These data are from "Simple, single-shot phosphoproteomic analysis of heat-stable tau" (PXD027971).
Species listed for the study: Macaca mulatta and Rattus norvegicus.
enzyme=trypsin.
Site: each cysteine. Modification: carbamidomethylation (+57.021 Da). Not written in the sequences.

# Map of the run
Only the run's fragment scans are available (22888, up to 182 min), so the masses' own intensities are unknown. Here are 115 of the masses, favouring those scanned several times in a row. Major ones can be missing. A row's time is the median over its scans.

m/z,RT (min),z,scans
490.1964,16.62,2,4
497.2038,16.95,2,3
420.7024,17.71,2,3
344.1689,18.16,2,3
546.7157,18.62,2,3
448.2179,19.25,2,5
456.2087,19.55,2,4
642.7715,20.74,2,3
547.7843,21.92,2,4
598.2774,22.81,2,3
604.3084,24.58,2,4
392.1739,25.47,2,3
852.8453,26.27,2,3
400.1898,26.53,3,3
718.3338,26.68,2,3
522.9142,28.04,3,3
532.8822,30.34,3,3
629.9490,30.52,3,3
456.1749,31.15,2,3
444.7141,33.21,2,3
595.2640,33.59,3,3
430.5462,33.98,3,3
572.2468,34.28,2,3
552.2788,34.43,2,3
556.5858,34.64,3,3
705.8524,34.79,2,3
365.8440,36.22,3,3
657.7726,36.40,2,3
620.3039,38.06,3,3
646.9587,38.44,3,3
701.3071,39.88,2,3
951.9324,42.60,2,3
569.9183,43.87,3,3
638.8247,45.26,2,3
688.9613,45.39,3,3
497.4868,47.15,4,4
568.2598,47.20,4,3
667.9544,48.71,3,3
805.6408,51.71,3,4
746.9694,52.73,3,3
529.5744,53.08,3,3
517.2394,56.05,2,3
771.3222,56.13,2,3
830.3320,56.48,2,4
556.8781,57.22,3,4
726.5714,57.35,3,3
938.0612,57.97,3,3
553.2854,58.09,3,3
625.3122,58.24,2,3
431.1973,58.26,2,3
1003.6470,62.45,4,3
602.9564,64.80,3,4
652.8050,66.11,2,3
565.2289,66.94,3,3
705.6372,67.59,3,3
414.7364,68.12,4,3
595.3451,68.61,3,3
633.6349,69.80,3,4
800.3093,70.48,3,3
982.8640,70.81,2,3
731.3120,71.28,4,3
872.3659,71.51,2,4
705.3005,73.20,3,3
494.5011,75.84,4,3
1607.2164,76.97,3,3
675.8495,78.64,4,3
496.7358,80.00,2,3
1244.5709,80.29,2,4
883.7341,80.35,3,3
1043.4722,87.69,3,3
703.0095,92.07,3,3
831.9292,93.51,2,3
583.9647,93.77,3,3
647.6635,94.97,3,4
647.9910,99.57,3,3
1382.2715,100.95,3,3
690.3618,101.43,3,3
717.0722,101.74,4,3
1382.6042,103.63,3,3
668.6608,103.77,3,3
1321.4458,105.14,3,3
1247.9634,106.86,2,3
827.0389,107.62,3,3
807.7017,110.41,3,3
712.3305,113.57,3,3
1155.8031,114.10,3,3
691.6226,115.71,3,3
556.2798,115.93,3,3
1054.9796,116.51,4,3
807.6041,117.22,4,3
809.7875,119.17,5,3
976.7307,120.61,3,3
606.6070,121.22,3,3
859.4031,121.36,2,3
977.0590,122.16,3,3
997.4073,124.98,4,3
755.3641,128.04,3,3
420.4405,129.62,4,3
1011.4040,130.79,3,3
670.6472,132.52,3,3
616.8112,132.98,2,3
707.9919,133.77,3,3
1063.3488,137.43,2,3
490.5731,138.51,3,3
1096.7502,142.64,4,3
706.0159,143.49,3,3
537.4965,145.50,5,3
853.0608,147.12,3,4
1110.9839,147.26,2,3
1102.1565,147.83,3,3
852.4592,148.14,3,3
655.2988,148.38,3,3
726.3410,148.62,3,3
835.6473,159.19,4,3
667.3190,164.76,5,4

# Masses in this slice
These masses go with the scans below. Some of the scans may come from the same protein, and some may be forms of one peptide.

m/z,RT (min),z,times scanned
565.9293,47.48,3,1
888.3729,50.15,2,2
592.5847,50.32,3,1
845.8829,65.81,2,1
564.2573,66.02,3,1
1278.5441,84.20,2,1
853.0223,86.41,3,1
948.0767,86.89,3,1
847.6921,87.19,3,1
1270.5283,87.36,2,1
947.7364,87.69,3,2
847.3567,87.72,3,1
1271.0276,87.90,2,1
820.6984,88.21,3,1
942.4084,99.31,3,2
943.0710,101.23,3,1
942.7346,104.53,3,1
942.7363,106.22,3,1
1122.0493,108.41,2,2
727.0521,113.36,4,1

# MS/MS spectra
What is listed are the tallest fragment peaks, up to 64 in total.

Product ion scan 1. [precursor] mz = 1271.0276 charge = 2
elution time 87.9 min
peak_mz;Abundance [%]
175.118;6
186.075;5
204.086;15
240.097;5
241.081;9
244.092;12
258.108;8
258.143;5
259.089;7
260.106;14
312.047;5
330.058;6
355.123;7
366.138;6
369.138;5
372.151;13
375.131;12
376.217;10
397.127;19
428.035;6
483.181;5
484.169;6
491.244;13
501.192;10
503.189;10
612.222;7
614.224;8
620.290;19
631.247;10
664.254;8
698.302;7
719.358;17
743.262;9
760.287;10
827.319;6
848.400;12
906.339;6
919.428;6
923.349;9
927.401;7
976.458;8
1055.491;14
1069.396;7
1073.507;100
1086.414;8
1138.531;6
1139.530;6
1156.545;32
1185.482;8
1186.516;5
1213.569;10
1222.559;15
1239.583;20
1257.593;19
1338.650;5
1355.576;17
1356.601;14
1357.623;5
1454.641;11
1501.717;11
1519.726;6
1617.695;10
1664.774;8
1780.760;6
Proposed sequence: MQDQQEYYVTT(ph)PGAEVEDTQK picked at isotope +1, 98%
Assignments: 240.097 internal QE-H2O, 244.092 internal QD, 258.108 internal QE, 258.143 y2-NH3, 260.106 b2, 372.151 internal QDQ, 375.131 b3, 376.217 y3, 491.244 y4, 501.192 internal DQQE, 503.189 b4, 614.224 b5-NH3, 620.290 y5, 631.247 b5, 719.358 y6, 743.262 b6-NH3, 760.287 b6, 848.400 y7, 906.339 b7-NH3, 919.428 y8, 923.349 b7, 976.458 y9, 1055.491 y10-H2O, 1069.396 b8-NH3, 1073.507 y10, 1086.414 b8, 1156.545 y11-H3PO4, 1185.482 b9, 1257.593 y12-H3PO4, 1355.576 y12, 1454.641 y13, 1519.726 y14-H3PO4, 1617.695 y14, 1780.760 y15

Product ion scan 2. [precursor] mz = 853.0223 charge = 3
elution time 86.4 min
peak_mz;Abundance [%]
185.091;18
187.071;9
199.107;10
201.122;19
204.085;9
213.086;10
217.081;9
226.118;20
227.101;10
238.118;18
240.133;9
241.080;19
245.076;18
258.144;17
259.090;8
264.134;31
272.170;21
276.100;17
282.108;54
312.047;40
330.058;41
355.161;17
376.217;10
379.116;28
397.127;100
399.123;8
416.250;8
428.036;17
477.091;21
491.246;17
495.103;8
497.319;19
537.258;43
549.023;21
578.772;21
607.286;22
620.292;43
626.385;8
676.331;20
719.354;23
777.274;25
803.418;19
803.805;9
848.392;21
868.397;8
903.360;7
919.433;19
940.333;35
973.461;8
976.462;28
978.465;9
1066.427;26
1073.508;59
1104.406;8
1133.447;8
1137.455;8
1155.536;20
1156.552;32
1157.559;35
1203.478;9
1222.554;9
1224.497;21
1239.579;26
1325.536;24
Proposed sequence: M(ox)QDQQEYYVTT(ph)PGAEVEDTQK picked at isotope +1, 85%; M(ox)QDQQEYYVT(ph)TPGAEVEDTQK picked at isotope +1, 5%
The fragments leave the site open.
Assignments (best match): 226.118 internal PGA, 258.144 y2-NH3, 276.100 b2, 355.161 internal PGAE, 376.217 y3, 491.246 y4, 537.258 y10^2, 578.772 y11-H3PO4^2, 620.292 y5, 719.354 y6, 848.392 y7, 919.433 y8, 976.462 y9, 1073.508 y10, 1156.552 y11-H3PO4, 1157.559 y11-H3PO4+i

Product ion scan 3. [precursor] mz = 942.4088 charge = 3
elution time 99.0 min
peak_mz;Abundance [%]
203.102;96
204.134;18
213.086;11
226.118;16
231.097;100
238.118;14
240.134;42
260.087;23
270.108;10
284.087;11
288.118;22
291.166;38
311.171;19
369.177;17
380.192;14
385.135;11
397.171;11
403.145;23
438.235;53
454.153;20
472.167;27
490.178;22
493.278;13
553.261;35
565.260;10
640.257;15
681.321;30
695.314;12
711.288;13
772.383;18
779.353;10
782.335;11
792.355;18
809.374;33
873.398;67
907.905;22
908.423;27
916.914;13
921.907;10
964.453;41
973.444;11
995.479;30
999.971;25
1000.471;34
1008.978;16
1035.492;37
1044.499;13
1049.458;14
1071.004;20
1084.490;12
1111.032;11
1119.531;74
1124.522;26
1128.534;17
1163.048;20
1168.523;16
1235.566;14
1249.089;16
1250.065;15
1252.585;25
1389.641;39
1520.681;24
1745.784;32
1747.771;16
Proposed sequence: TEGDSPAAALS(ph)PQMHQESVQQDFSGK, 99%
Assignments: 203.102 a2, 204.134 y2, 213.086 b2-H2O, 226.118 internal PQ, 231.097 b2, 240.134 internal PAA, 260.087 internal GDS, 270.108 b3-H2O, 288.118 b3, 291.166 y3, 311.171 internal PAAA, 385.135 b4-H2O, 403.145 b4, 438.235 y4, 472.167 b5-H2O, 490.178 b5, 553.261 y5, 640.257 b7-H2O, 681.321 y6, 711.288 b8-H2O, 782.335 b9-H2O, 792.355 y7-NH3, 809.374 y7, 873.398 y15^2, 907.905 y16-H3PO4^2, 964.453 y17-H3PO4^2, 995.479 y9, 999.971 y18-H3PO4^2, 1000.471 y18-H3PO4^2+i, 1035.492 y19-H3PO4^2, 1071.004 y20-H3PO4^2, 1119.531 y21-H3PO4^2, 1124.522 y10, 1163.048 y22-H3PO4^2, 1168.523 y21^2, 1252.585 y11, 1389.641 y12, 1520.681 y13, 1745.784 y15

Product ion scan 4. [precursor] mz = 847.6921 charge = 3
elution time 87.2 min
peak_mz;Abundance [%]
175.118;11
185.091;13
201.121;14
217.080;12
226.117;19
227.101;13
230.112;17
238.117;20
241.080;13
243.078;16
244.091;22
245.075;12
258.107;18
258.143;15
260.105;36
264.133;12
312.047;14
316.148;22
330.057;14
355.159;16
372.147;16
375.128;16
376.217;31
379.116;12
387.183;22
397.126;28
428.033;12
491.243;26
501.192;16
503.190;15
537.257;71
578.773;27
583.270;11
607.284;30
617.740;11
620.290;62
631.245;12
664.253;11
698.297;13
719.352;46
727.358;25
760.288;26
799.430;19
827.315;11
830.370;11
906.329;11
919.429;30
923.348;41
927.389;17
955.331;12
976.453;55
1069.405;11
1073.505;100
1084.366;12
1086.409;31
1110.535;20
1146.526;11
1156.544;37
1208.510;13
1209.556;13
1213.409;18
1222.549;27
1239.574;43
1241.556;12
Proposed sequence: MQDQQEYYVTT(ph)PGAEVEDTQK picked at isotope +1, 95%; MQDQQEYYVT(ph)TPGAEVEDTQK picked at isotope +1, 5%
The fragments leave the site open.
Assignments (best match): 201.121 internal VT, 217.080 internal DT, 226.117 internal PGA, 230.112 internal TQ, 243.078 b2-NH3, 244.091 internal QD, 245.075 internal ED, 258.107 internal QE, 258.143 y2-NH3, 260.105 b2, 355.159 internal PGAE, 372.147 internal QDQ, 375.128 b3, 376.217 y3, 491.243 y4, 501.192 internal DQQE, 503.190 b4, 537.257 y10^2, 578.773 y11-H3PO4^2, 583.270 internal PGAEVE, 620.290 y5, 631.245 b5, 719.352 y6, 760.288 b6, 906.329 b7-NH3, 919.429 y8, 923.348 b7, 976.453 y9, 1073.505 y10, 1086.409 b8, 1156.544 y11-H3PO4

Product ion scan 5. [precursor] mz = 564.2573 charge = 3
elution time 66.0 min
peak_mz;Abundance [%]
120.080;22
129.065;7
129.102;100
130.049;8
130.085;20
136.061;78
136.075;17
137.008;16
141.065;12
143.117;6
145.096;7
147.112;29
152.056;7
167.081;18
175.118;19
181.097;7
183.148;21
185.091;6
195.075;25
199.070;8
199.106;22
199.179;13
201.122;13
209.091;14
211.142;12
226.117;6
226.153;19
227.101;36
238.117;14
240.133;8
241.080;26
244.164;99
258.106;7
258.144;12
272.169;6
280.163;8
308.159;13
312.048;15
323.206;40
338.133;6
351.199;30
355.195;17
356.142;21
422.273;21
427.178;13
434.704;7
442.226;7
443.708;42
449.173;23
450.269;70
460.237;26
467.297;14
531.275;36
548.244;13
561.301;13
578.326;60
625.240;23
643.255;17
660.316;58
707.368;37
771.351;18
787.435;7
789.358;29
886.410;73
Proposed sequence: AS(ph)PIVQEPEEASEPK, 99%
Assignments: 129.102 y1-H2O, 130.085 y1-NH3, 141.065 b2-H3PO4, 147.112 y1, 183.148 internal PI-CO, 199.106 internal EP-CO, 209.091 internal EP-H2O, 211.142 internal PI, 226.153 y2-H2O, 227.101 internal EP, 238.117 b3-H3PO4, 244.164 y2, 258.106 internal QE, 338.133 internal EPE-H2O, 351.199 b4-H3PO4, 355.195 y3-H2O, 356.142 internal EPE, 427.178 internal PEEA, 434.704 y8-H2O^2, 442.226 y4-H2O, 443.708 y8^2, 449.173 b4, 450.269 b5-H3PO4, 460.237 y4, 531.275 y5, 548.244 b5, 578.326 b6-H3PO4, 643.255 internal PEEASE, 660.316 y6, 707.368 b7-H3PO4, 771.351 y7-H2O, 789.358 y7, 886.410 y8

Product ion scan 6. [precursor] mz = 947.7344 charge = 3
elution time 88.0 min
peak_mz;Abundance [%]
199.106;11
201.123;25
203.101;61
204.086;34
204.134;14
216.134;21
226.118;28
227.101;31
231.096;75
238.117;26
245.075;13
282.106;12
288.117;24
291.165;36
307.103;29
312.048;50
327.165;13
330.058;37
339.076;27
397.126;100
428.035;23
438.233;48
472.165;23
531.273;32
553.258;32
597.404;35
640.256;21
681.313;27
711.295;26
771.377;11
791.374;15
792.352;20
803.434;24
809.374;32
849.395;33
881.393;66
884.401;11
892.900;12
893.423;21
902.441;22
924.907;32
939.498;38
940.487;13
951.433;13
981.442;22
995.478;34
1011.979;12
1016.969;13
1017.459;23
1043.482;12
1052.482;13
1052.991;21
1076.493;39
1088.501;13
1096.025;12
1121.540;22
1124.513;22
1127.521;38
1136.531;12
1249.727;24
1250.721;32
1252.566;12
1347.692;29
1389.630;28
Against scan 3, the neutral mass is about 15.98 Da heavier. Recurring here: that scan's y4, y5, y6, y7, y9, y10, y11 and y12. Shifted by that mass, divided by the ion's charge: that scan's y15^2 to 881.393.
Proposed sequence: TEGDS(ph)PAAALSPQM(ox)HQESVQQDFSGK, 90%
Assignments: 201.123 internal LS, 203.101 a2, 204.134 y2, 226.118 internal PQ, 231.096 b2, 288.117 b3, 291.165 y3, 438.233 y4, 472.165 b5-H3PO4, 553.258 y5, 640.256 b7-H3PO4, 681.313 y6, 711.295 b8-H3PO4, 792.352 y7-NH3, 809.374 y7, 849.395 y15-CH4SO^2, 881.393 y15^2, 924.907 y16^2, 981.442 y17^2, 995.478 y9, 1016.969 y18^2, 1043.482 y19-H2O^2, 1052.482 y19^2, 1052.991 y19^2+i, 1124.513 y10, 1127.521 y21-H2O^2, 1136.531 y21^2, 1252.566 y11, 1389.630 y12

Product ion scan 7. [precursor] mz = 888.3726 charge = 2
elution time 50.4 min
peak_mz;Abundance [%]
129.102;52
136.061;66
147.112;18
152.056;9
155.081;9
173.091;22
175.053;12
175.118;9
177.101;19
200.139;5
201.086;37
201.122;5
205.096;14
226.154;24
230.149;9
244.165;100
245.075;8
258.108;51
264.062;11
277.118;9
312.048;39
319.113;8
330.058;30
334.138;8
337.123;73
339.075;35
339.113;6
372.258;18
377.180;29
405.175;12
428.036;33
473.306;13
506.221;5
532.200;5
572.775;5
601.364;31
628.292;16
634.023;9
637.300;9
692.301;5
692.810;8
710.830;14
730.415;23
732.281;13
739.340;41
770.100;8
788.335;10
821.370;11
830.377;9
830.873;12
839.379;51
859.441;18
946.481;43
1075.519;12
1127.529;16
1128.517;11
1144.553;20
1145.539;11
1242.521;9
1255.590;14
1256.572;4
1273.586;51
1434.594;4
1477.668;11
Proposed sequence: AEGFES(ph)ESEEGATKPK, 99%
Assignments: 129.102 y1-H2O, 147.112 y1, 173.091 a2, 177.101 internal GF-CO, 201.086 b2, 205.096 internal GF, 226.154 y2-H2O, 230.149 internal TK, 244.165 y2, 258.108 b3, 277.118 internal FE, 334.138 internal EGF, 372.258 y3, 377.180 a4, 405.175 b4, 473.306 y4, 572.775 y11-H3PO4^2, 601.364 y6, 637.300 y12-H3PO4^2, 710.830 y13-H3PO4^2, 732.281 b7-H3PO4, 739.340 y14-H3PO4^2, 788.335 y14^2, 839.379 precursor-H3PO4^2, 859.441 y8, 946.481 y9, 1075.519 y10, 1144.553 y11-H3PO4, 1242.521 y11, 1273.586 y12-H3PO4, 1434.594 b14-H3PO4, 1477.668 y14-H3PO4

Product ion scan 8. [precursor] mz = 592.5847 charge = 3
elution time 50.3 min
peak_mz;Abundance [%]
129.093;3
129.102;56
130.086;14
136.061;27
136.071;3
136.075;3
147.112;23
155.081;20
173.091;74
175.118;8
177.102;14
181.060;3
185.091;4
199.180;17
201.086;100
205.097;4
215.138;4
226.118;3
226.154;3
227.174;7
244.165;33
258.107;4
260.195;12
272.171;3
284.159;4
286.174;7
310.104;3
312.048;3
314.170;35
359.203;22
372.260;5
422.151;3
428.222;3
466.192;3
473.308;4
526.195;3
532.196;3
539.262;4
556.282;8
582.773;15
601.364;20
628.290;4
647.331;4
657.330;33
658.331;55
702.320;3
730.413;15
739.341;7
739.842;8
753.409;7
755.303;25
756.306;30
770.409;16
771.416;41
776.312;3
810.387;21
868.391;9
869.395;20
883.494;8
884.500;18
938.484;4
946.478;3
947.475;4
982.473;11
The same neutral mass as scan 7, at another charge and at about the same time. Recurring here: that scan's b2, b3, y1, y2, y3, y4, y6 and y9.
Proposed sequence: AEGFES(ph)ESEEGATKPK, 90%; AEGFESES(ph)EEGATKPK, 10%
The fragments leave the site open.
Assignments (best match): 129.102 y1-H2O, 130.086 y1-NH3, 147.112 y1, 173.091 a2, 201.086 b2, 226.154 y2-H2O, 244.165 y2, 258.107 b3, 372.260 y3, 473.308 y4, 601.364 y6, 730.413 y7, 739.341 y14-H3PO4^2, 739.842 y14-H3PO4^2+i, 946.478 y9

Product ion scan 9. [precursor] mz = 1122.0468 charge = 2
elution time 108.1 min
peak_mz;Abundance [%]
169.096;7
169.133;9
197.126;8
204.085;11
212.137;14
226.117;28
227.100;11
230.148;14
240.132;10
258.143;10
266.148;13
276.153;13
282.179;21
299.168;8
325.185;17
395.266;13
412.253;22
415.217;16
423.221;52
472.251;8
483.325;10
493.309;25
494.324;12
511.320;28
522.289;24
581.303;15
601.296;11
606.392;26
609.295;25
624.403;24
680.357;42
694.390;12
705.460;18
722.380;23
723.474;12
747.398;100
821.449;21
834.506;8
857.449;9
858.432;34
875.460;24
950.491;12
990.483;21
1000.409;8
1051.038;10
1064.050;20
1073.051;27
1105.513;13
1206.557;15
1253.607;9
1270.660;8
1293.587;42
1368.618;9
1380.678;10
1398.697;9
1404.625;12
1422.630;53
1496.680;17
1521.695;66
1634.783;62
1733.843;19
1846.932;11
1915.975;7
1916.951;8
Proposed sequence: KTS(ph)LVIVESTDDQPQVFEK, 90%; KT(ph)SLVIVESTDDQPQVFEK, 10%
The fragments leave the site open.
Assignments (best match): 212.137 b2-H2O, 226.117 internal QP, 230.148 b2, 258.143 y2-H2O, 276.153 y2, 299.168 b3-H3PO4, 325.185 internal PQV, 412.253 b4-H3PO4, 423.221 y3, 472.251 internal PQVF, 511.320 b5-H3PO4, 522.289 y4, 581.303 a5, 601.296 internal PQVFE, 609.295 b5, 624.403 b6-H3PO4, 694.390 a6, 722.380 b6, 723.474 b7-H3PO4, 747.398 y6, 821.449 b7, 857.449 y7-H2O, 858.432 y7-NH3, 875.460 y7, 950.491 b8, 990.483 y8, 1073.051 precursor-H3PO4^2, 1105.513 y9, 1206.557 y10, 1293.587 y11, 1368.618 b12, 1398.697 b13-H3PO4, 1404.625 y12-H2O, 1422.630 y12, 1496.680 b13, 1521.695 y13, 1634.783 y14, 1733.843 y15, 1846.932 y16

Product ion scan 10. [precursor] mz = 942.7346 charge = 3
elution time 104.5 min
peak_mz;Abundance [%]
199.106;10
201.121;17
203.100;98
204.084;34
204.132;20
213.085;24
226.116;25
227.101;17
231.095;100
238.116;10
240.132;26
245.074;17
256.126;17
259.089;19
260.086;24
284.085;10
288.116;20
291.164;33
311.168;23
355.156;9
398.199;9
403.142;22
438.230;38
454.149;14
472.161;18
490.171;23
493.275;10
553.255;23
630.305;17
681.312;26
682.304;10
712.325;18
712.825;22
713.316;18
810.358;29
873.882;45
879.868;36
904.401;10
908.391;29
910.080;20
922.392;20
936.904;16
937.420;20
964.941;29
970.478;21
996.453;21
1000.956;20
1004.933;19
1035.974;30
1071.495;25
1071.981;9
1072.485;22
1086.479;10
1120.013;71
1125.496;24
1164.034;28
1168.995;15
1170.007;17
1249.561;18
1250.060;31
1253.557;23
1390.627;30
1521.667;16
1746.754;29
Against scan 3, this peptide measures about 0.98 Da heavier. Shared peaks include that scan's b3, b4, b5, y2, y3, y4, y5 and y6. Shifted by that mass, divided by the ion's charge: scan 3's y7 to 810.358, y21^2 to 1168.995.
Proposed sequence: TEGDSPAAALSPQMHQES(ph)VQ(deam)QDFSGK, 60%; TEGDSPAAALSPQMHQES(ph)VQQ(deam)DFSGK, 30%
Assignments (best match): 201.121 internal LS, 203.100 a2, 204.132 y2, 213.085 b2-H2O, 226.116 internal PQ, 231.095 b2, 238.116 internal SPA-H2O, 240.132 internal PAA, 256.126 internal SPA, 260.086 internal GDS, 288.116 b3, 291.164 y3, 311.168 internal PAAA, 403.142 b4, 438.230 y4, 472.161 b5-H2O, 490.171 b5, 553.255 y5, 681.312 y6, 810.358 y7, 908.391 y16-H3PO4^2, 964.941 y17-H3PO4^2, 1035.974 y19-H3PO4^2, 1071.495 y20-H3PO4^2, 1120.013 y21-H3PO4^2, 1168.995 y21^2, 1249.561 y24-H3PO4^2, 1250.060 y24-H3PO4^2+i

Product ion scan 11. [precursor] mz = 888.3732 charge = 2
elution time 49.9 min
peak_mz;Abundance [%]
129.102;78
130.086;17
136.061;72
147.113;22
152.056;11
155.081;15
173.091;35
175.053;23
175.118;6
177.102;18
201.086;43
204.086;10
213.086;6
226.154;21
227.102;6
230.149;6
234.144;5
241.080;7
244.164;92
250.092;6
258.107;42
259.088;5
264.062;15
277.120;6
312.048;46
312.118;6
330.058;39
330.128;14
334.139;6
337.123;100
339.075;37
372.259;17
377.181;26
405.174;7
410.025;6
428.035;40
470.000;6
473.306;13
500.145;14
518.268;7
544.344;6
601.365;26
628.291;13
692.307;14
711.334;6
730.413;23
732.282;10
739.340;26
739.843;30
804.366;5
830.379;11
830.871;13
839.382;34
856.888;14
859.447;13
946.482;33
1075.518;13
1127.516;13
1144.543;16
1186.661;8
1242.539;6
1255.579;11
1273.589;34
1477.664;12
The same neutral mass as scan 8, in a different charge state and at about the same time. The peaks in common include that scan's b3, y1, y2, y3, y4, y6, y7 and y9.
Proposed sequence: AEGFES(ph)ESEEGATKPK, 99%
Assignments: 129.102 y1-H2O, 130.086 y1-NH3, 147.113 y1, 173.091 a2, 201.086 b2, 226.154 y2-H2O, 230.149 internal TK, 244.164 y2, 258.107 b3, 334.139 internal EGF, 372.259 y3, 377.181 a4, 405.174 b4, 473.306 y4, 544.344 y5, 601.365 y6, 730.413 y7, 732.282 b7-H3PO4, 739.340 y14-H3PO4^2, 739.843 y14-H3PO4^2+i, 839.382 precursor-H3PO4^2, 859.447 y8, 946.482 y9, 1075.518 y10, 1144.543 y11-H3PO4, 1273.589 y12-H3PO4, 1477.664 y14-H3PO4

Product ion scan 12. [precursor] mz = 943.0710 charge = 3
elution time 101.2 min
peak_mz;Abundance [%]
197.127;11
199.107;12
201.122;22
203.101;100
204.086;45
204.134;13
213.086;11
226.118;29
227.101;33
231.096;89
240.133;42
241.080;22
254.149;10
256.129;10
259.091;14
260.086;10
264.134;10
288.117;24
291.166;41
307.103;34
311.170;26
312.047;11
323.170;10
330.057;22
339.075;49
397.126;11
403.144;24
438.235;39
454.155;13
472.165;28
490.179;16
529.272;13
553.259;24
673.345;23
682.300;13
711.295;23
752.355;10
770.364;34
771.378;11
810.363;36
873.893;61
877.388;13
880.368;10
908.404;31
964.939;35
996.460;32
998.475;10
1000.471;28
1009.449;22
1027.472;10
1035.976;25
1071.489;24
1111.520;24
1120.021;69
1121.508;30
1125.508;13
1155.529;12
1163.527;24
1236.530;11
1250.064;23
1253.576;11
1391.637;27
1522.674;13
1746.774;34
Proposed sequence: TEGDSPAAALSPQMHQES(ph)VQQ(deam)DFSGK picked at isotope +1, 85%
Assignments: 201.122 internal LS, 203.101 a2, 204.134 y2, 213.086 b2-H2O, 226.118 internal PQ, 231.096 b2, 240.133 internal PAA, 256.129 internal SPA, 260.086 internal GDS, 288.117 b3, 291.166 y3, 311.170 internal PAAA, 403.144 b4, 438.235 y4, 472.165 b5-H2O, 490.179 b5, 553.259 y5, 682.300 y6, 711.295 b8-H2O, 810.363 y7, 908.404 y16-H3PO4^2, 964.939 y17-H3PO4^2, 1000.471 b11, 1035.976 y19-H3PO4^2, 1071.489 y20-H3PO4^2, 1120.021 y21-H3PO4^2, 1163.527 y22-H3PO4^2

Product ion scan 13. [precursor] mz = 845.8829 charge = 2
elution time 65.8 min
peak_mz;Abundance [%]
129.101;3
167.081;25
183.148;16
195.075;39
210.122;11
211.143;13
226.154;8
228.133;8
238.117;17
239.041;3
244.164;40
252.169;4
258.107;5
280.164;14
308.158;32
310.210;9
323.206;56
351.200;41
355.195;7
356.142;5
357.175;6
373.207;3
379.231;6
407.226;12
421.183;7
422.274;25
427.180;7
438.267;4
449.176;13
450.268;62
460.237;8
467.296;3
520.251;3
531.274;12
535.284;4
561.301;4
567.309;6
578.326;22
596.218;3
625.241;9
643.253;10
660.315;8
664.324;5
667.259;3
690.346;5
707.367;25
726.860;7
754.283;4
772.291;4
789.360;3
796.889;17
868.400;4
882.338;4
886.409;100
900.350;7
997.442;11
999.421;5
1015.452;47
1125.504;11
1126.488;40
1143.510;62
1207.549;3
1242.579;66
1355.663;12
Same neutral mass as scan 5, in a different charge state and at about the same time. The peaks in common include that scan's b4, y2, y4, y5, y6, y7 and y8.
Proposed sequence: AS(ph)PIVQEPEEASEPK, 99%
Assignments: 129.101 y1-H2O, 183.148 internal PI-CO, 211.143 internal PI, 226.154 y2-H2O, 228.133 internal VQ, 238.117 b3-H3PO4, 239.041 b2, 244.164 y2, 258.107 internal QE, 310.210 internal PIV, 351.200 b4-H3PO4, 355.195 y3-H2O, 356.142 internal EPE, 357.175 internal VQE, 373.207 y3, 421.183 a4, 427.180 internal PEEA, 438.267 internal PIVQ, 449.176 b4, 450.268 b5-H3PO4, 460.237 y4, 531.274 y5, 567.309 internal PIVQE, 578.326 b6-H3PO4, 643.253 internal PEEASE, 660.315 y6, 707.367 b7-H3PO4, 726.860 y13^2, 789.360 y7, 796.889 precursor-H3PO4^2, 868.400 y8-H2O, 886.409 y8, 997.442 y9-H2O, 1015.452 y9, 1125.504 y10-H2O, 1126.488 y10-NH3, 1143.510 y10, 1242.579 y11, 1355.663 y12

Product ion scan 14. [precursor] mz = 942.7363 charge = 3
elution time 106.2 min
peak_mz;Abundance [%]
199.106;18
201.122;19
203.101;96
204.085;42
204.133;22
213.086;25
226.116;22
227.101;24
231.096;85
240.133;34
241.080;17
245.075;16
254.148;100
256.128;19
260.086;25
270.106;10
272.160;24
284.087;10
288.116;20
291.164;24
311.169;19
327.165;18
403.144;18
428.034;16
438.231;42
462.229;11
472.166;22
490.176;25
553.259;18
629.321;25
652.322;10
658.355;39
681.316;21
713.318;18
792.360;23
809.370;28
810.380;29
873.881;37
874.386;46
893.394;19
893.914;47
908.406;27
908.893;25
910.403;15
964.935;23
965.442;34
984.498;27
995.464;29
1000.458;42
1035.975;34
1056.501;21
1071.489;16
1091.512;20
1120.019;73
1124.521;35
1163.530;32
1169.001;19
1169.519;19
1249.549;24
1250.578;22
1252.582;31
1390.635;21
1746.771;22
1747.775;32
Relative to scan 3, this peptide measures about 0.98 Da heavier. Shared peaks include scan 3's y3, y4, y5, y6, y7, y9, y10 and y11. Shifted by that mass, divided by the ion's charge: that scan's y15 to 1746.771, y15^2 to 873.881, y21^2 to 1169.001.
Proposed sequence: TEGDSPAAALS(ph)PQ(deam)MHQESVQQDFSGK, 65%; TEGDSPAAALS(ph)PQMHQ(deam)ESVQQDFSGK, 20%
Assignments (best match): 199.106 internal PQ(deam)-CO, 203.101 a2, 204.133 y2, 213.086 b2-H2O, 227.101 internal PQ(deam), 231.096 b2, 240.133 internal PAA, 256.128 internal SPA, 260.086 internal GDS, 270.106 b3-H2O, 288.116 b3, 291.164 y3, 311.169 internal PAAA, 327.165 internal SPAA, 403.144 b4, 438.231 y4, 472.166 b5-H2O, 490.176 b5, 553.259 y5, 681.316 y6, 809.370 y7, 810.380 y7+i, 873.881 y15^2, 874.386 y15^2+i, 908.406 y16-H3PO4^2, 964.935 y17-H3PO4^2, 965.442 y17-H3PO4^2+i, 995.464 y9, 1000.458 y18-H3PO4^2, 1035.975 y19-H3PO4^2, 1071.489 y20-H3PO4^2, 1120.019 y21-H3PO4^2, 1124.521 y10, 1163.530 y22-H3PO4^2, 1169.001 y21^2, 1249.549 y24-H3PO4^2, 1252.582 y11, 1746.771 y15, 1747.775 y15+i

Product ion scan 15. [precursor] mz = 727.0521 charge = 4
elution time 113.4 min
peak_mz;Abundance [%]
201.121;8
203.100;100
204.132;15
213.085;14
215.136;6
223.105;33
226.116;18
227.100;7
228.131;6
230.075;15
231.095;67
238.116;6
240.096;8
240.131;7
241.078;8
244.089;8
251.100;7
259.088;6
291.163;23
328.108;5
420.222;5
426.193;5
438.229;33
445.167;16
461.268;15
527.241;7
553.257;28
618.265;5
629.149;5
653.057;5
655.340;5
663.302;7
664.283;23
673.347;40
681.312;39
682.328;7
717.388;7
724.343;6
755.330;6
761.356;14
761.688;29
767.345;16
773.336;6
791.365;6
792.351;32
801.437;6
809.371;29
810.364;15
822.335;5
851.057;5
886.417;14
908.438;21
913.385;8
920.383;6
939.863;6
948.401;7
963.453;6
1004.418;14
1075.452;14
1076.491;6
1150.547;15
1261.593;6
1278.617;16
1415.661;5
Relative to scan 3, the neutral mass is about 79.97 Da heavier. The peaks in common include that scan's b2, y2, y3, y4, y5, y6 and y7. Shifted by that mass, divided by the ion's charge: that scan's y15^2 to 913.385.
Proposed sequence: TEGDSPAAALS(ph)PQMHQES(ph)VQQDFSGK, 55%; TEGDS(ph)PAAALS(ph)PQMHQESVQQDFSGK, 20%; TEGDS(ph)PAAALSPQMHQES(ph)VQQDFSGK, 10%
The fragments leave the site open.
Assignments (best match): 203.100 a2, 204.132 y2, 213.085 b2-H2O, 226.116 internal PQ, 228.131 internal VQ, 231.095 b2, 240.131 internal PAA, 244.089 internal QD, 291.163 y3, 420.222 y4-H2O, 438.229 y4, 553.257 y5, 663.302 y6-H2O, 664.283 y6-NH3, 681.312 y6, 791.365 y7-H2O, 792.351 y7-NH3, 809.371 y7, 908.438 y8, 913.385 y15^2, 1004.418 y17-H3PO4^2

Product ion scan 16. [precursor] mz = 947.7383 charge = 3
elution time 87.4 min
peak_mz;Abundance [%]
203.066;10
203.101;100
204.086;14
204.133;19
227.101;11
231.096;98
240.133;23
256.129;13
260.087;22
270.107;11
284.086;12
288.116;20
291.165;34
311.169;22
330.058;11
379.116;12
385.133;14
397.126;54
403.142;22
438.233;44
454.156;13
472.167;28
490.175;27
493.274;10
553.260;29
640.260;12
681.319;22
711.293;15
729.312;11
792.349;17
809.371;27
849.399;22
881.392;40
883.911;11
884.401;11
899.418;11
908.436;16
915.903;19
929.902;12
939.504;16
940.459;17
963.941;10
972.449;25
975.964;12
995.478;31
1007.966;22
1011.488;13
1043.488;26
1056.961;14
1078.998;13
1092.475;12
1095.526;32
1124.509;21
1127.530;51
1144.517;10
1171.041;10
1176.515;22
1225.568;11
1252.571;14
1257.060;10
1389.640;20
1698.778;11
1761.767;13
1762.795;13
Same precursor as scan 6. A modification may sit on another residue here, which would move the fragments between the two sites. Recurring here: that scan's y5, y6, y7, y9, y10, y11, y12 and y15^2.
Proposed sequence: TEGDSPAAALS(ph)PQM(ox)HQESVQQDFSGK, 99%
Assignments: 203.066 internal DS, 203.101 a2, 204.133 y2, 231.096 b2, 240.133 internal PAA, 256.129 internal SPA, 260.087 internal GDS, 270.107 b3-H2O, 288.116 b3, 291.165 y3, 311.169 internal PAAA, 385.133 b4-H2O, 403.142 b4, 438.233 y4, 472.167 b5-H2O, 490.175 b5, 553.260 y5, 640.260 b7-H2O, 681.319 y6, 711.293 b8-H2O, 729.312 b8, 792.349 y7-NH3, 809.371 y7, 849.399 y15-CH4SO^2, 881.392 y15^2, 908.436 y8, 915.903 y16-H3PO4^2, 972.449 y17-H3PO4^2, 995.478 y9, 1007.966 y18-H3PO4^2, 1043.488 y19-H3PO4^2, 1056.961 y18^2, 1078.998 y20-H3PO4^2, 1092.475 y19^2, 1124.509 y10, 1127.530 y21-H3PO4^2, 1144.517 y21-CH4SO^2, 1171.041 y22-H3PO4^2, 1176.515 y21^2, 1252.571 y11, 1257.060 y24-H3PO4^2, 1389.640 y12, 1761.767 y15

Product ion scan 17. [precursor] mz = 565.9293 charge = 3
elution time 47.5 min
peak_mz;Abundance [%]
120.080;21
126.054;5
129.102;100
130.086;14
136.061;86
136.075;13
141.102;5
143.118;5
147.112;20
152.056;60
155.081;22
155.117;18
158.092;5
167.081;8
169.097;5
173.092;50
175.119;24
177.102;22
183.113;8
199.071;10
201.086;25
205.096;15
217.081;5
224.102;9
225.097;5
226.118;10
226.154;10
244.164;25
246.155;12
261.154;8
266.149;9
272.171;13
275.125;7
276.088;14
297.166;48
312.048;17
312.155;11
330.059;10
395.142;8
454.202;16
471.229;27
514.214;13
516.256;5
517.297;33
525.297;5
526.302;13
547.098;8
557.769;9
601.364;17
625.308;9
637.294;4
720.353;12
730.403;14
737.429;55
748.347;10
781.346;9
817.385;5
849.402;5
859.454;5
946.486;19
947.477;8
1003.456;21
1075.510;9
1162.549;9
Compared with scan 7, the neutral mass is about 79.96 Da lighter. Recurring here: scan 7's b2, y1, y2, y6, y8, y9 and y10. Moved by the same mass, divided by the ion's charge: scan 7's y11 to 1162.549, y14^2 to 748.347.
Proposed sequence: AEGFESESEEGATKPK, 99%
Assignments: 120.080 Imm-F, 129.102 y1-H2O, 130.086 y1-NH3, 147.112 y1, 173.092 a2, 201.086 b2, 226.154 y2-H2O, 244.164 y2, 601.364 y6, 637.294 y12-H2O^2, 730.403 y7, 748.347 y14^2, 859.454 y8, 946.486 y9, 1075.510 y10, 1162.549 y11

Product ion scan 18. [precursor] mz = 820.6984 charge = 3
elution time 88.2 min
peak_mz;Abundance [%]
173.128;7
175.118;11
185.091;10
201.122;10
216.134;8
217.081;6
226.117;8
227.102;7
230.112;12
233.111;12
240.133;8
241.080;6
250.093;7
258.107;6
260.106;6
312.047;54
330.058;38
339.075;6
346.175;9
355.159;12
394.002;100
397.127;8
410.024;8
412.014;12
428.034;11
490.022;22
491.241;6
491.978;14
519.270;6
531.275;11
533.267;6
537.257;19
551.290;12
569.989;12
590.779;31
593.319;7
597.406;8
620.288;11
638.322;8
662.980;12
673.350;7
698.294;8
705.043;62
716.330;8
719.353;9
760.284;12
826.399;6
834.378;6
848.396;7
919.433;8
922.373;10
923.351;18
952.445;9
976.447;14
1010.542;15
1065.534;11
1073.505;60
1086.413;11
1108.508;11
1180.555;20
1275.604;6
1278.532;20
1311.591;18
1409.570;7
Proposed sequence: MQDQQEYYVTTPGAEVEDTQK, 99%
Assignments: 226.117 internal PGA, 258.107 internal GAE, 260.106 b2, 355.159 internal PGAE, 491.241 y4, 537.257 y10^2, 620.288 y5, 719.353 y6, 760.284 b6, 848.396 y7, 919.433 y8, 923.351 b7, 976.447 y9, 1073.505 y10, 1086.413 b8, 1275.604 y12

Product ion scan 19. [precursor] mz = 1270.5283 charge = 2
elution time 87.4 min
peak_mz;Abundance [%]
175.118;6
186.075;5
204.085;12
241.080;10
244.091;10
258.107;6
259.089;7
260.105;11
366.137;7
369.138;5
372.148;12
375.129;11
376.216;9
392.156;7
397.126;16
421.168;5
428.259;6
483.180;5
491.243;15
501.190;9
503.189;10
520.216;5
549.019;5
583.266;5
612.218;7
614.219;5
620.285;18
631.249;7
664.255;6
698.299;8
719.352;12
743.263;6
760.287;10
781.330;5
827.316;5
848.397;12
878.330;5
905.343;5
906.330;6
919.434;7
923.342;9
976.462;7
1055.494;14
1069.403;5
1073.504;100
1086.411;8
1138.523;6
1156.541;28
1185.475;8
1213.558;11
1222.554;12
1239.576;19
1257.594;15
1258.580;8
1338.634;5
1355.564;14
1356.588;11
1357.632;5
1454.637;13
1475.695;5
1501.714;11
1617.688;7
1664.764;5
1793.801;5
Against scan 18, this peptide measures about 79.97 Da heavier. Recurring here: scan 18's b8, y4, y5, y6, y7, y8, y9 and y10. Shifted by that mass: scan 18's y12 to 1355.564.
Proposed sequence: MQDQQEYYVTT(ph)PGAEVEDTQK, 98%
Assignments: 244.091 internal QD, 258.107 internal QE, 260.105 b2, 372.148 internal QDQ, 375.129 b3, 376.216 y3, 421.168 internal QEY, 491.243 y4, 501.190 internal DQQE, 503.189 b4, 583.266 internal PGAEVE, 614.219 b5-NH3, 620.285 y5, 631.249 b5, 719.352 y6, 743.263 b6-NH3, 760.287 b6, 848.397 y7, 905.343 b7-H2O, 906.330 b7-NH3, 919.434 y8, 923.342 b7, 976.462 y9, 1055.494 y10-H2O, 1069.403 b8-NH3, 1073.504 y10, 1086.411 b8, 1156.541 y11-H3PO4, 1185.475 b9, 1257.594 y12-H3PO4, 1355.564 y12, 1454.637 y13, 1617.688 y14

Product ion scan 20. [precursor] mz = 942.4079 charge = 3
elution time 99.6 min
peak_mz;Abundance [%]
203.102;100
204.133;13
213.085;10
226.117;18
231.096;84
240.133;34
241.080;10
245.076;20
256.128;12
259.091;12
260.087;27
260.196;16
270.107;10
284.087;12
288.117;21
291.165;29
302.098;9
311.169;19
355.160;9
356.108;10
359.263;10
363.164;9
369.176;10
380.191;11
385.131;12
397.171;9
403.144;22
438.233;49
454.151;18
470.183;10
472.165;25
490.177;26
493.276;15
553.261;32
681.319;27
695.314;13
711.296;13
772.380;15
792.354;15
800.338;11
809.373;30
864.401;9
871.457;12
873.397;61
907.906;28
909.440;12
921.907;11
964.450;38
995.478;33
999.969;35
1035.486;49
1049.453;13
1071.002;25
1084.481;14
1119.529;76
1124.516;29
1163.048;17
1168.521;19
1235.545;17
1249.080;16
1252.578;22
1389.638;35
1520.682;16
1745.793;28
The same precursor as scan 3. Shared peaks include scan 3's y9, y10, y11, y12, y13, y15, y15^2 and y21^2.
Proposed sequence: TEGDSPAAALS(ph)PQMHQESVQQDFSGK, 99%
Assignments: 203.102 a2, 204.133 y2, 213.085 b2-H2O, 226.117 internal PQ, 231.096 b2, 240.133 internal PAA, 256.128 internal SPA, 260.087 internal GDS, 270.107 b3-H2O, 284.087 internal EGD-H2O, 288.117 b3, 291.165 y3, 302.098 internal EGD, 311.169 internal PAAA, 385.131 b4-H2O, 403.144 b4, 438.233 y4, 472.165 b5-H2O, 490.177 b5, 553.261 y5, 681.319 y6, 695.314 y12^2, 711.296 b8-H2O, 792.354 y7-NH3, 800.338 b9, 809.373 y7, 864.401 y15-H2O^2, 873.397 y15^2, 907.906 y16-H3PO4^2, 964.450 y17-H3PO4^2, 995.478 y9, 999.969 y18-H3PO4^2, 1035.486 y19-H3PO4^2, 1071.002 y20-H3PO4^2, 1084.481 y19^2, 1119.529 y21-H3PO4^2, 1124.516 y10, 1163.048 y22-H3PO4^2, 1168.521 y21^2, 1235.545 y11-NH3, 1249.080 y24-H3PO4^2, 1252.578 y11, 1389.638 y12, 1520.682 y13, 1745.793 y15

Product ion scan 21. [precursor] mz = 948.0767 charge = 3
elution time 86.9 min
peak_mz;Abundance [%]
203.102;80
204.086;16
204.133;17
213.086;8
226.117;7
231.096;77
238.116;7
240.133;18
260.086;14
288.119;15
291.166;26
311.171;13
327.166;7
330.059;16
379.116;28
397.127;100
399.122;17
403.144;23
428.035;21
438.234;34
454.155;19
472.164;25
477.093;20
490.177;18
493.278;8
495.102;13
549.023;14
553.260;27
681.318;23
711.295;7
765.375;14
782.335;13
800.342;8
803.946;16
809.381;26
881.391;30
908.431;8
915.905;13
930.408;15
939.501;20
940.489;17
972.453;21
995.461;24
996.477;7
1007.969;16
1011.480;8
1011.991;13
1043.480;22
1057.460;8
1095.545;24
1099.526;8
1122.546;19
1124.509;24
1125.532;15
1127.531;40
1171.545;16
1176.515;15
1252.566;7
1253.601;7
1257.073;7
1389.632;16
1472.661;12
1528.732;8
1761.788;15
Proposed sequence: TEGDSPAAALS(ph)PQM(ox)HQESVQQDFSGK picked at isotope +1, 85%; TEGDSPAAALS(ph)P(ox)QMHQESVQQDFSGK picked at isotope +1, 15%
The fragments leave the site open.
Assignments (best match): 203.102 a2, 204.133 y2, 213.086 b2-H2O, 226.117 internal PQ, 231.096 b2, 240.133 internal PAA, 260.086 internal GDS, 288.119 b3, 291.166 y3, 311.171 internal PAAA, 327.166 internal SPAA, 403.144 b4, 438.234 y4, 472.164 b5-H2O, 490.177 b5, 553.260 y5, 681.318 y6, 711.295 b8-H2O, 782.335 b9-H2O, 800.342 b9, 809.381 y7, 881.391 y15^2, 908.431 y8, 915.905 y16-H3PO4^2, 972.453 y17-H3PO4^2, 995.461 y9, 1007.969 y18-H3PO4^2, 1043.480 y19-H3PO4^2, 1124.509 y10, 1127.531 y21-H3PO4^2, 1176.515 y21^2, 1252.566 y11, 1257.073 y24-H3PO4^2, 1389.632 y12, 1472.661 y13-CH4SO, 1761.788 y15

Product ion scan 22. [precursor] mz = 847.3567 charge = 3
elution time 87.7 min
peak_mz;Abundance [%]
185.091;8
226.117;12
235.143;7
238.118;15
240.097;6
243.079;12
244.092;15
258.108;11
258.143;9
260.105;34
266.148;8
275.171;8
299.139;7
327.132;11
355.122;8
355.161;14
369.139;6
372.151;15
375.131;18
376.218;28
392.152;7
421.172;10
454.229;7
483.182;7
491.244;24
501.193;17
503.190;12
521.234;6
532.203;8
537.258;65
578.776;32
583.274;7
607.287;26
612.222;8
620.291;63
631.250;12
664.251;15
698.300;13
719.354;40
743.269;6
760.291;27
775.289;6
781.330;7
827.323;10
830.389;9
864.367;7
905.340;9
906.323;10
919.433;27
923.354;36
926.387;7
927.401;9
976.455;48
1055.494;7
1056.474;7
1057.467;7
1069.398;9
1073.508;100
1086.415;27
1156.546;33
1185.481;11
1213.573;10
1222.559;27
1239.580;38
Same neutral mass as scan 19, in a different charge state and at about the same time. The peaks in common include scan 19's b9, y3, y4, y5, y6, y8, y9 and y10.
Proposed sequence: MQDQQEYYVTT(ph)PGAEVEDTQK, 98%
Assignments: 226.117 internal PGA, 240.097 internal QE-H2O, 243.079 b2-NH3, 244.092 internal QD, 258.108 internal QE, 258.143 y2-NH3, 260.105 b2, 275.171 y2, 299.139 internal YY-CO, 327.132 internal YY, 355.161 internal PGAE, 372.151 internal QDQ, 375.131 b3, 376.218 y3, 421.172 internal QEY, 454.229 internal PGAEV, 491.244 y4, 501.193 internal DQQE, 503.190 b4, 537.258 y10^2, 578.776 y11-H3PO4^2, 583.274 internal PGAEVE, 620.291 y5, 631.250 b5, 719.354 y6, 743.269 b6-NH3, 760.291 b6, 830.389 y7-H2O, 905.340 b7-H2O, 906.323 b7-NH3, 919.433 y8, 923.354 b7, 976.455 y9, 1055.494 y10-H2O, 1056.474 y10-NH3, 1069.398 b8-NH3, 1073.508 y10, 1086.415 b8, 1156.546 y11-H3PO4, 1185.481 b9

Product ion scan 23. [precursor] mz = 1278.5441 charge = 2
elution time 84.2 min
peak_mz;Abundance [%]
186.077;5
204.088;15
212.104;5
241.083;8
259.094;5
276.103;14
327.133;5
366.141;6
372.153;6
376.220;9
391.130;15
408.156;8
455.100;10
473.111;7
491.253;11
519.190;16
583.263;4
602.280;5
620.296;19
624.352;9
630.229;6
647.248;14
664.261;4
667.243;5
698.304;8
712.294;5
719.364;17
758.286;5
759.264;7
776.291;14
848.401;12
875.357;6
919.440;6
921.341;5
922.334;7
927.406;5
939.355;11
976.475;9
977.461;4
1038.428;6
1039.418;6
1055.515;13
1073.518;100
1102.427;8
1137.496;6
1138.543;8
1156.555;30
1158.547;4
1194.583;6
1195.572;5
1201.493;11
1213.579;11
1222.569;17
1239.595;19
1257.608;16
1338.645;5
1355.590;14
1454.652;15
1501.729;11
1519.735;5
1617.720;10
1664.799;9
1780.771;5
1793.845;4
Compared with scan 22, the neutral mass is about 16.03 Da heavier. Shared peaks include scan 22's y3, y4, y5, y6, y8, y9 and y10. Moved by the same mass: that scan's b8 to 1102.427, b9 to 1201.493.
Proposed sequence: M(ox)QDQQEYYVTT(ph)PGAEVEDTQK, 90%
Assignments: 212.104 b2-CH4SO, 276.103 b2, 327.133 b3-CH4SO, 372.153 internal QDQ, 376.220 y3, 391.130 b3, 491.253 y4, 519.190 b4, 602.280 y5-H2O, 620.296 y5, 630.229 b5-NH3, 647.248 b5, 712.294 b6-CH4SO, 719.364 y6, 758.286 b6-H2O, 759.264 b6-NH3, 776.291 b6, 848.401 y7, 875.357 b7-CH4SO, 919.440 y8, 921.341 b7-H2O, 922.334 b7-NH3, 939.355 b7, 976.475 y9, 1038.428 b8-CH4SO, 1055.515 y10-H2O, 1073.518 y10, 1102.427 b8, 1137.496 b9-CH4SO, 1156.555 y11-H3PO4, 1201.493 b9, 1257.608 y12-H3PO4, 1355.590 y12, 1454.652 y13, 1519.735 y14-H3PO4, 1617.720 y14, 1780.771 y15

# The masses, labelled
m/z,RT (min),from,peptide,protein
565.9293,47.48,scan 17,AEGFESESEEGATKPK,Ank2
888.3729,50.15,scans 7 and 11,AEGFES(ph)ESEEGATKPK,Ank2
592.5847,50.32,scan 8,AEGFES(ph)ESEEGATKPK (site uncertain),Ank2
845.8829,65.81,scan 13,AS(ph)PIVQEPEEASEPK,Ank2
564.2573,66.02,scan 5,AS(ph)PIVQEPEEASEPK,Ank2
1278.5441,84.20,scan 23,M(ox)QDQQEYYVTT(ph)PGAEVEDTQK,Ank2
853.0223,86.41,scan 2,M(ox)QDQQEYYVTT(ph)PGAEVEDTQK picked at isotope +1 (site uncertain),Ank2
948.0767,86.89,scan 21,TEGDSPAAALS(ph)PQM(ox)HQESVQQDFSGK picked at isotope +1 (site uncertain),Ank2
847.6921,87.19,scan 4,MQDQQEYYVTT(ph)PGAEVEDTQK picked at isotope +1 (site uncertain),Ank2
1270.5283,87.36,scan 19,MQDQQEYYVTT(ph)PGAEVEDTQK,Ank2
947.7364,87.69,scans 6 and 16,TEGDSPAAALS(ph)PQM(ox)HQESVQQDFSGK,Ank2
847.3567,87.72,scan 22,MQDQQEYYVTT(ph)PGAEVEDTQK,Ank2
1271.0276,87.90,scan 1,MQDQQEYYVTT(ph)PGAEVEDTQK picked at isotope +1,Ank2
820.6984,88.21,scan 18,MQDQQEYYVTTPGAEVEDTQK,Ank2
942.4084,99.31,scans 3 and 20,TEGDSPAAALS(ph)PQMHQESVQQDFSGK,Ank2
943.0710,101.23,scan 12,TEGDSPAAALSPQMHQES(ph)VQQ(deam)DFSGK picked at isotope +1,Ank2
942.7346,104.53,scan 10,TEGDSPAAALSPQMHQES(ph)VQ(deam)QDFSGK (uncertain),Ank2
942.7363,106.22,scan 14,TEGDSPAAALS(ph)PQ(deam)MHQESVQQDFSGK (uncertain),Ank2
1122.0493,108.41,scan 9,KTS(ph)LVIVESTDDQPQVFEK (site uncertain),Ank2
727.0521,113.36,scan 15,TEGDSPAAALS(ph)PQMHQES(ph)VQQDFSGK (site uncertain),Ank2

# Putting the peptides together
- Scans 1, 2, 3, 4, 5, 6, 7, 8, 9, 10, 11, 12, 13, 14, 15, 16, 17, 18, 19, 20, 21, 22 and 23: 5 peptides of Ankyrin 2 (Ank2, F1M9N9, Rattus norvegicus). These scans cover residues 3404-3419, 3712-3758, 3793-3807 and 3814-3832 of its 3928 residues.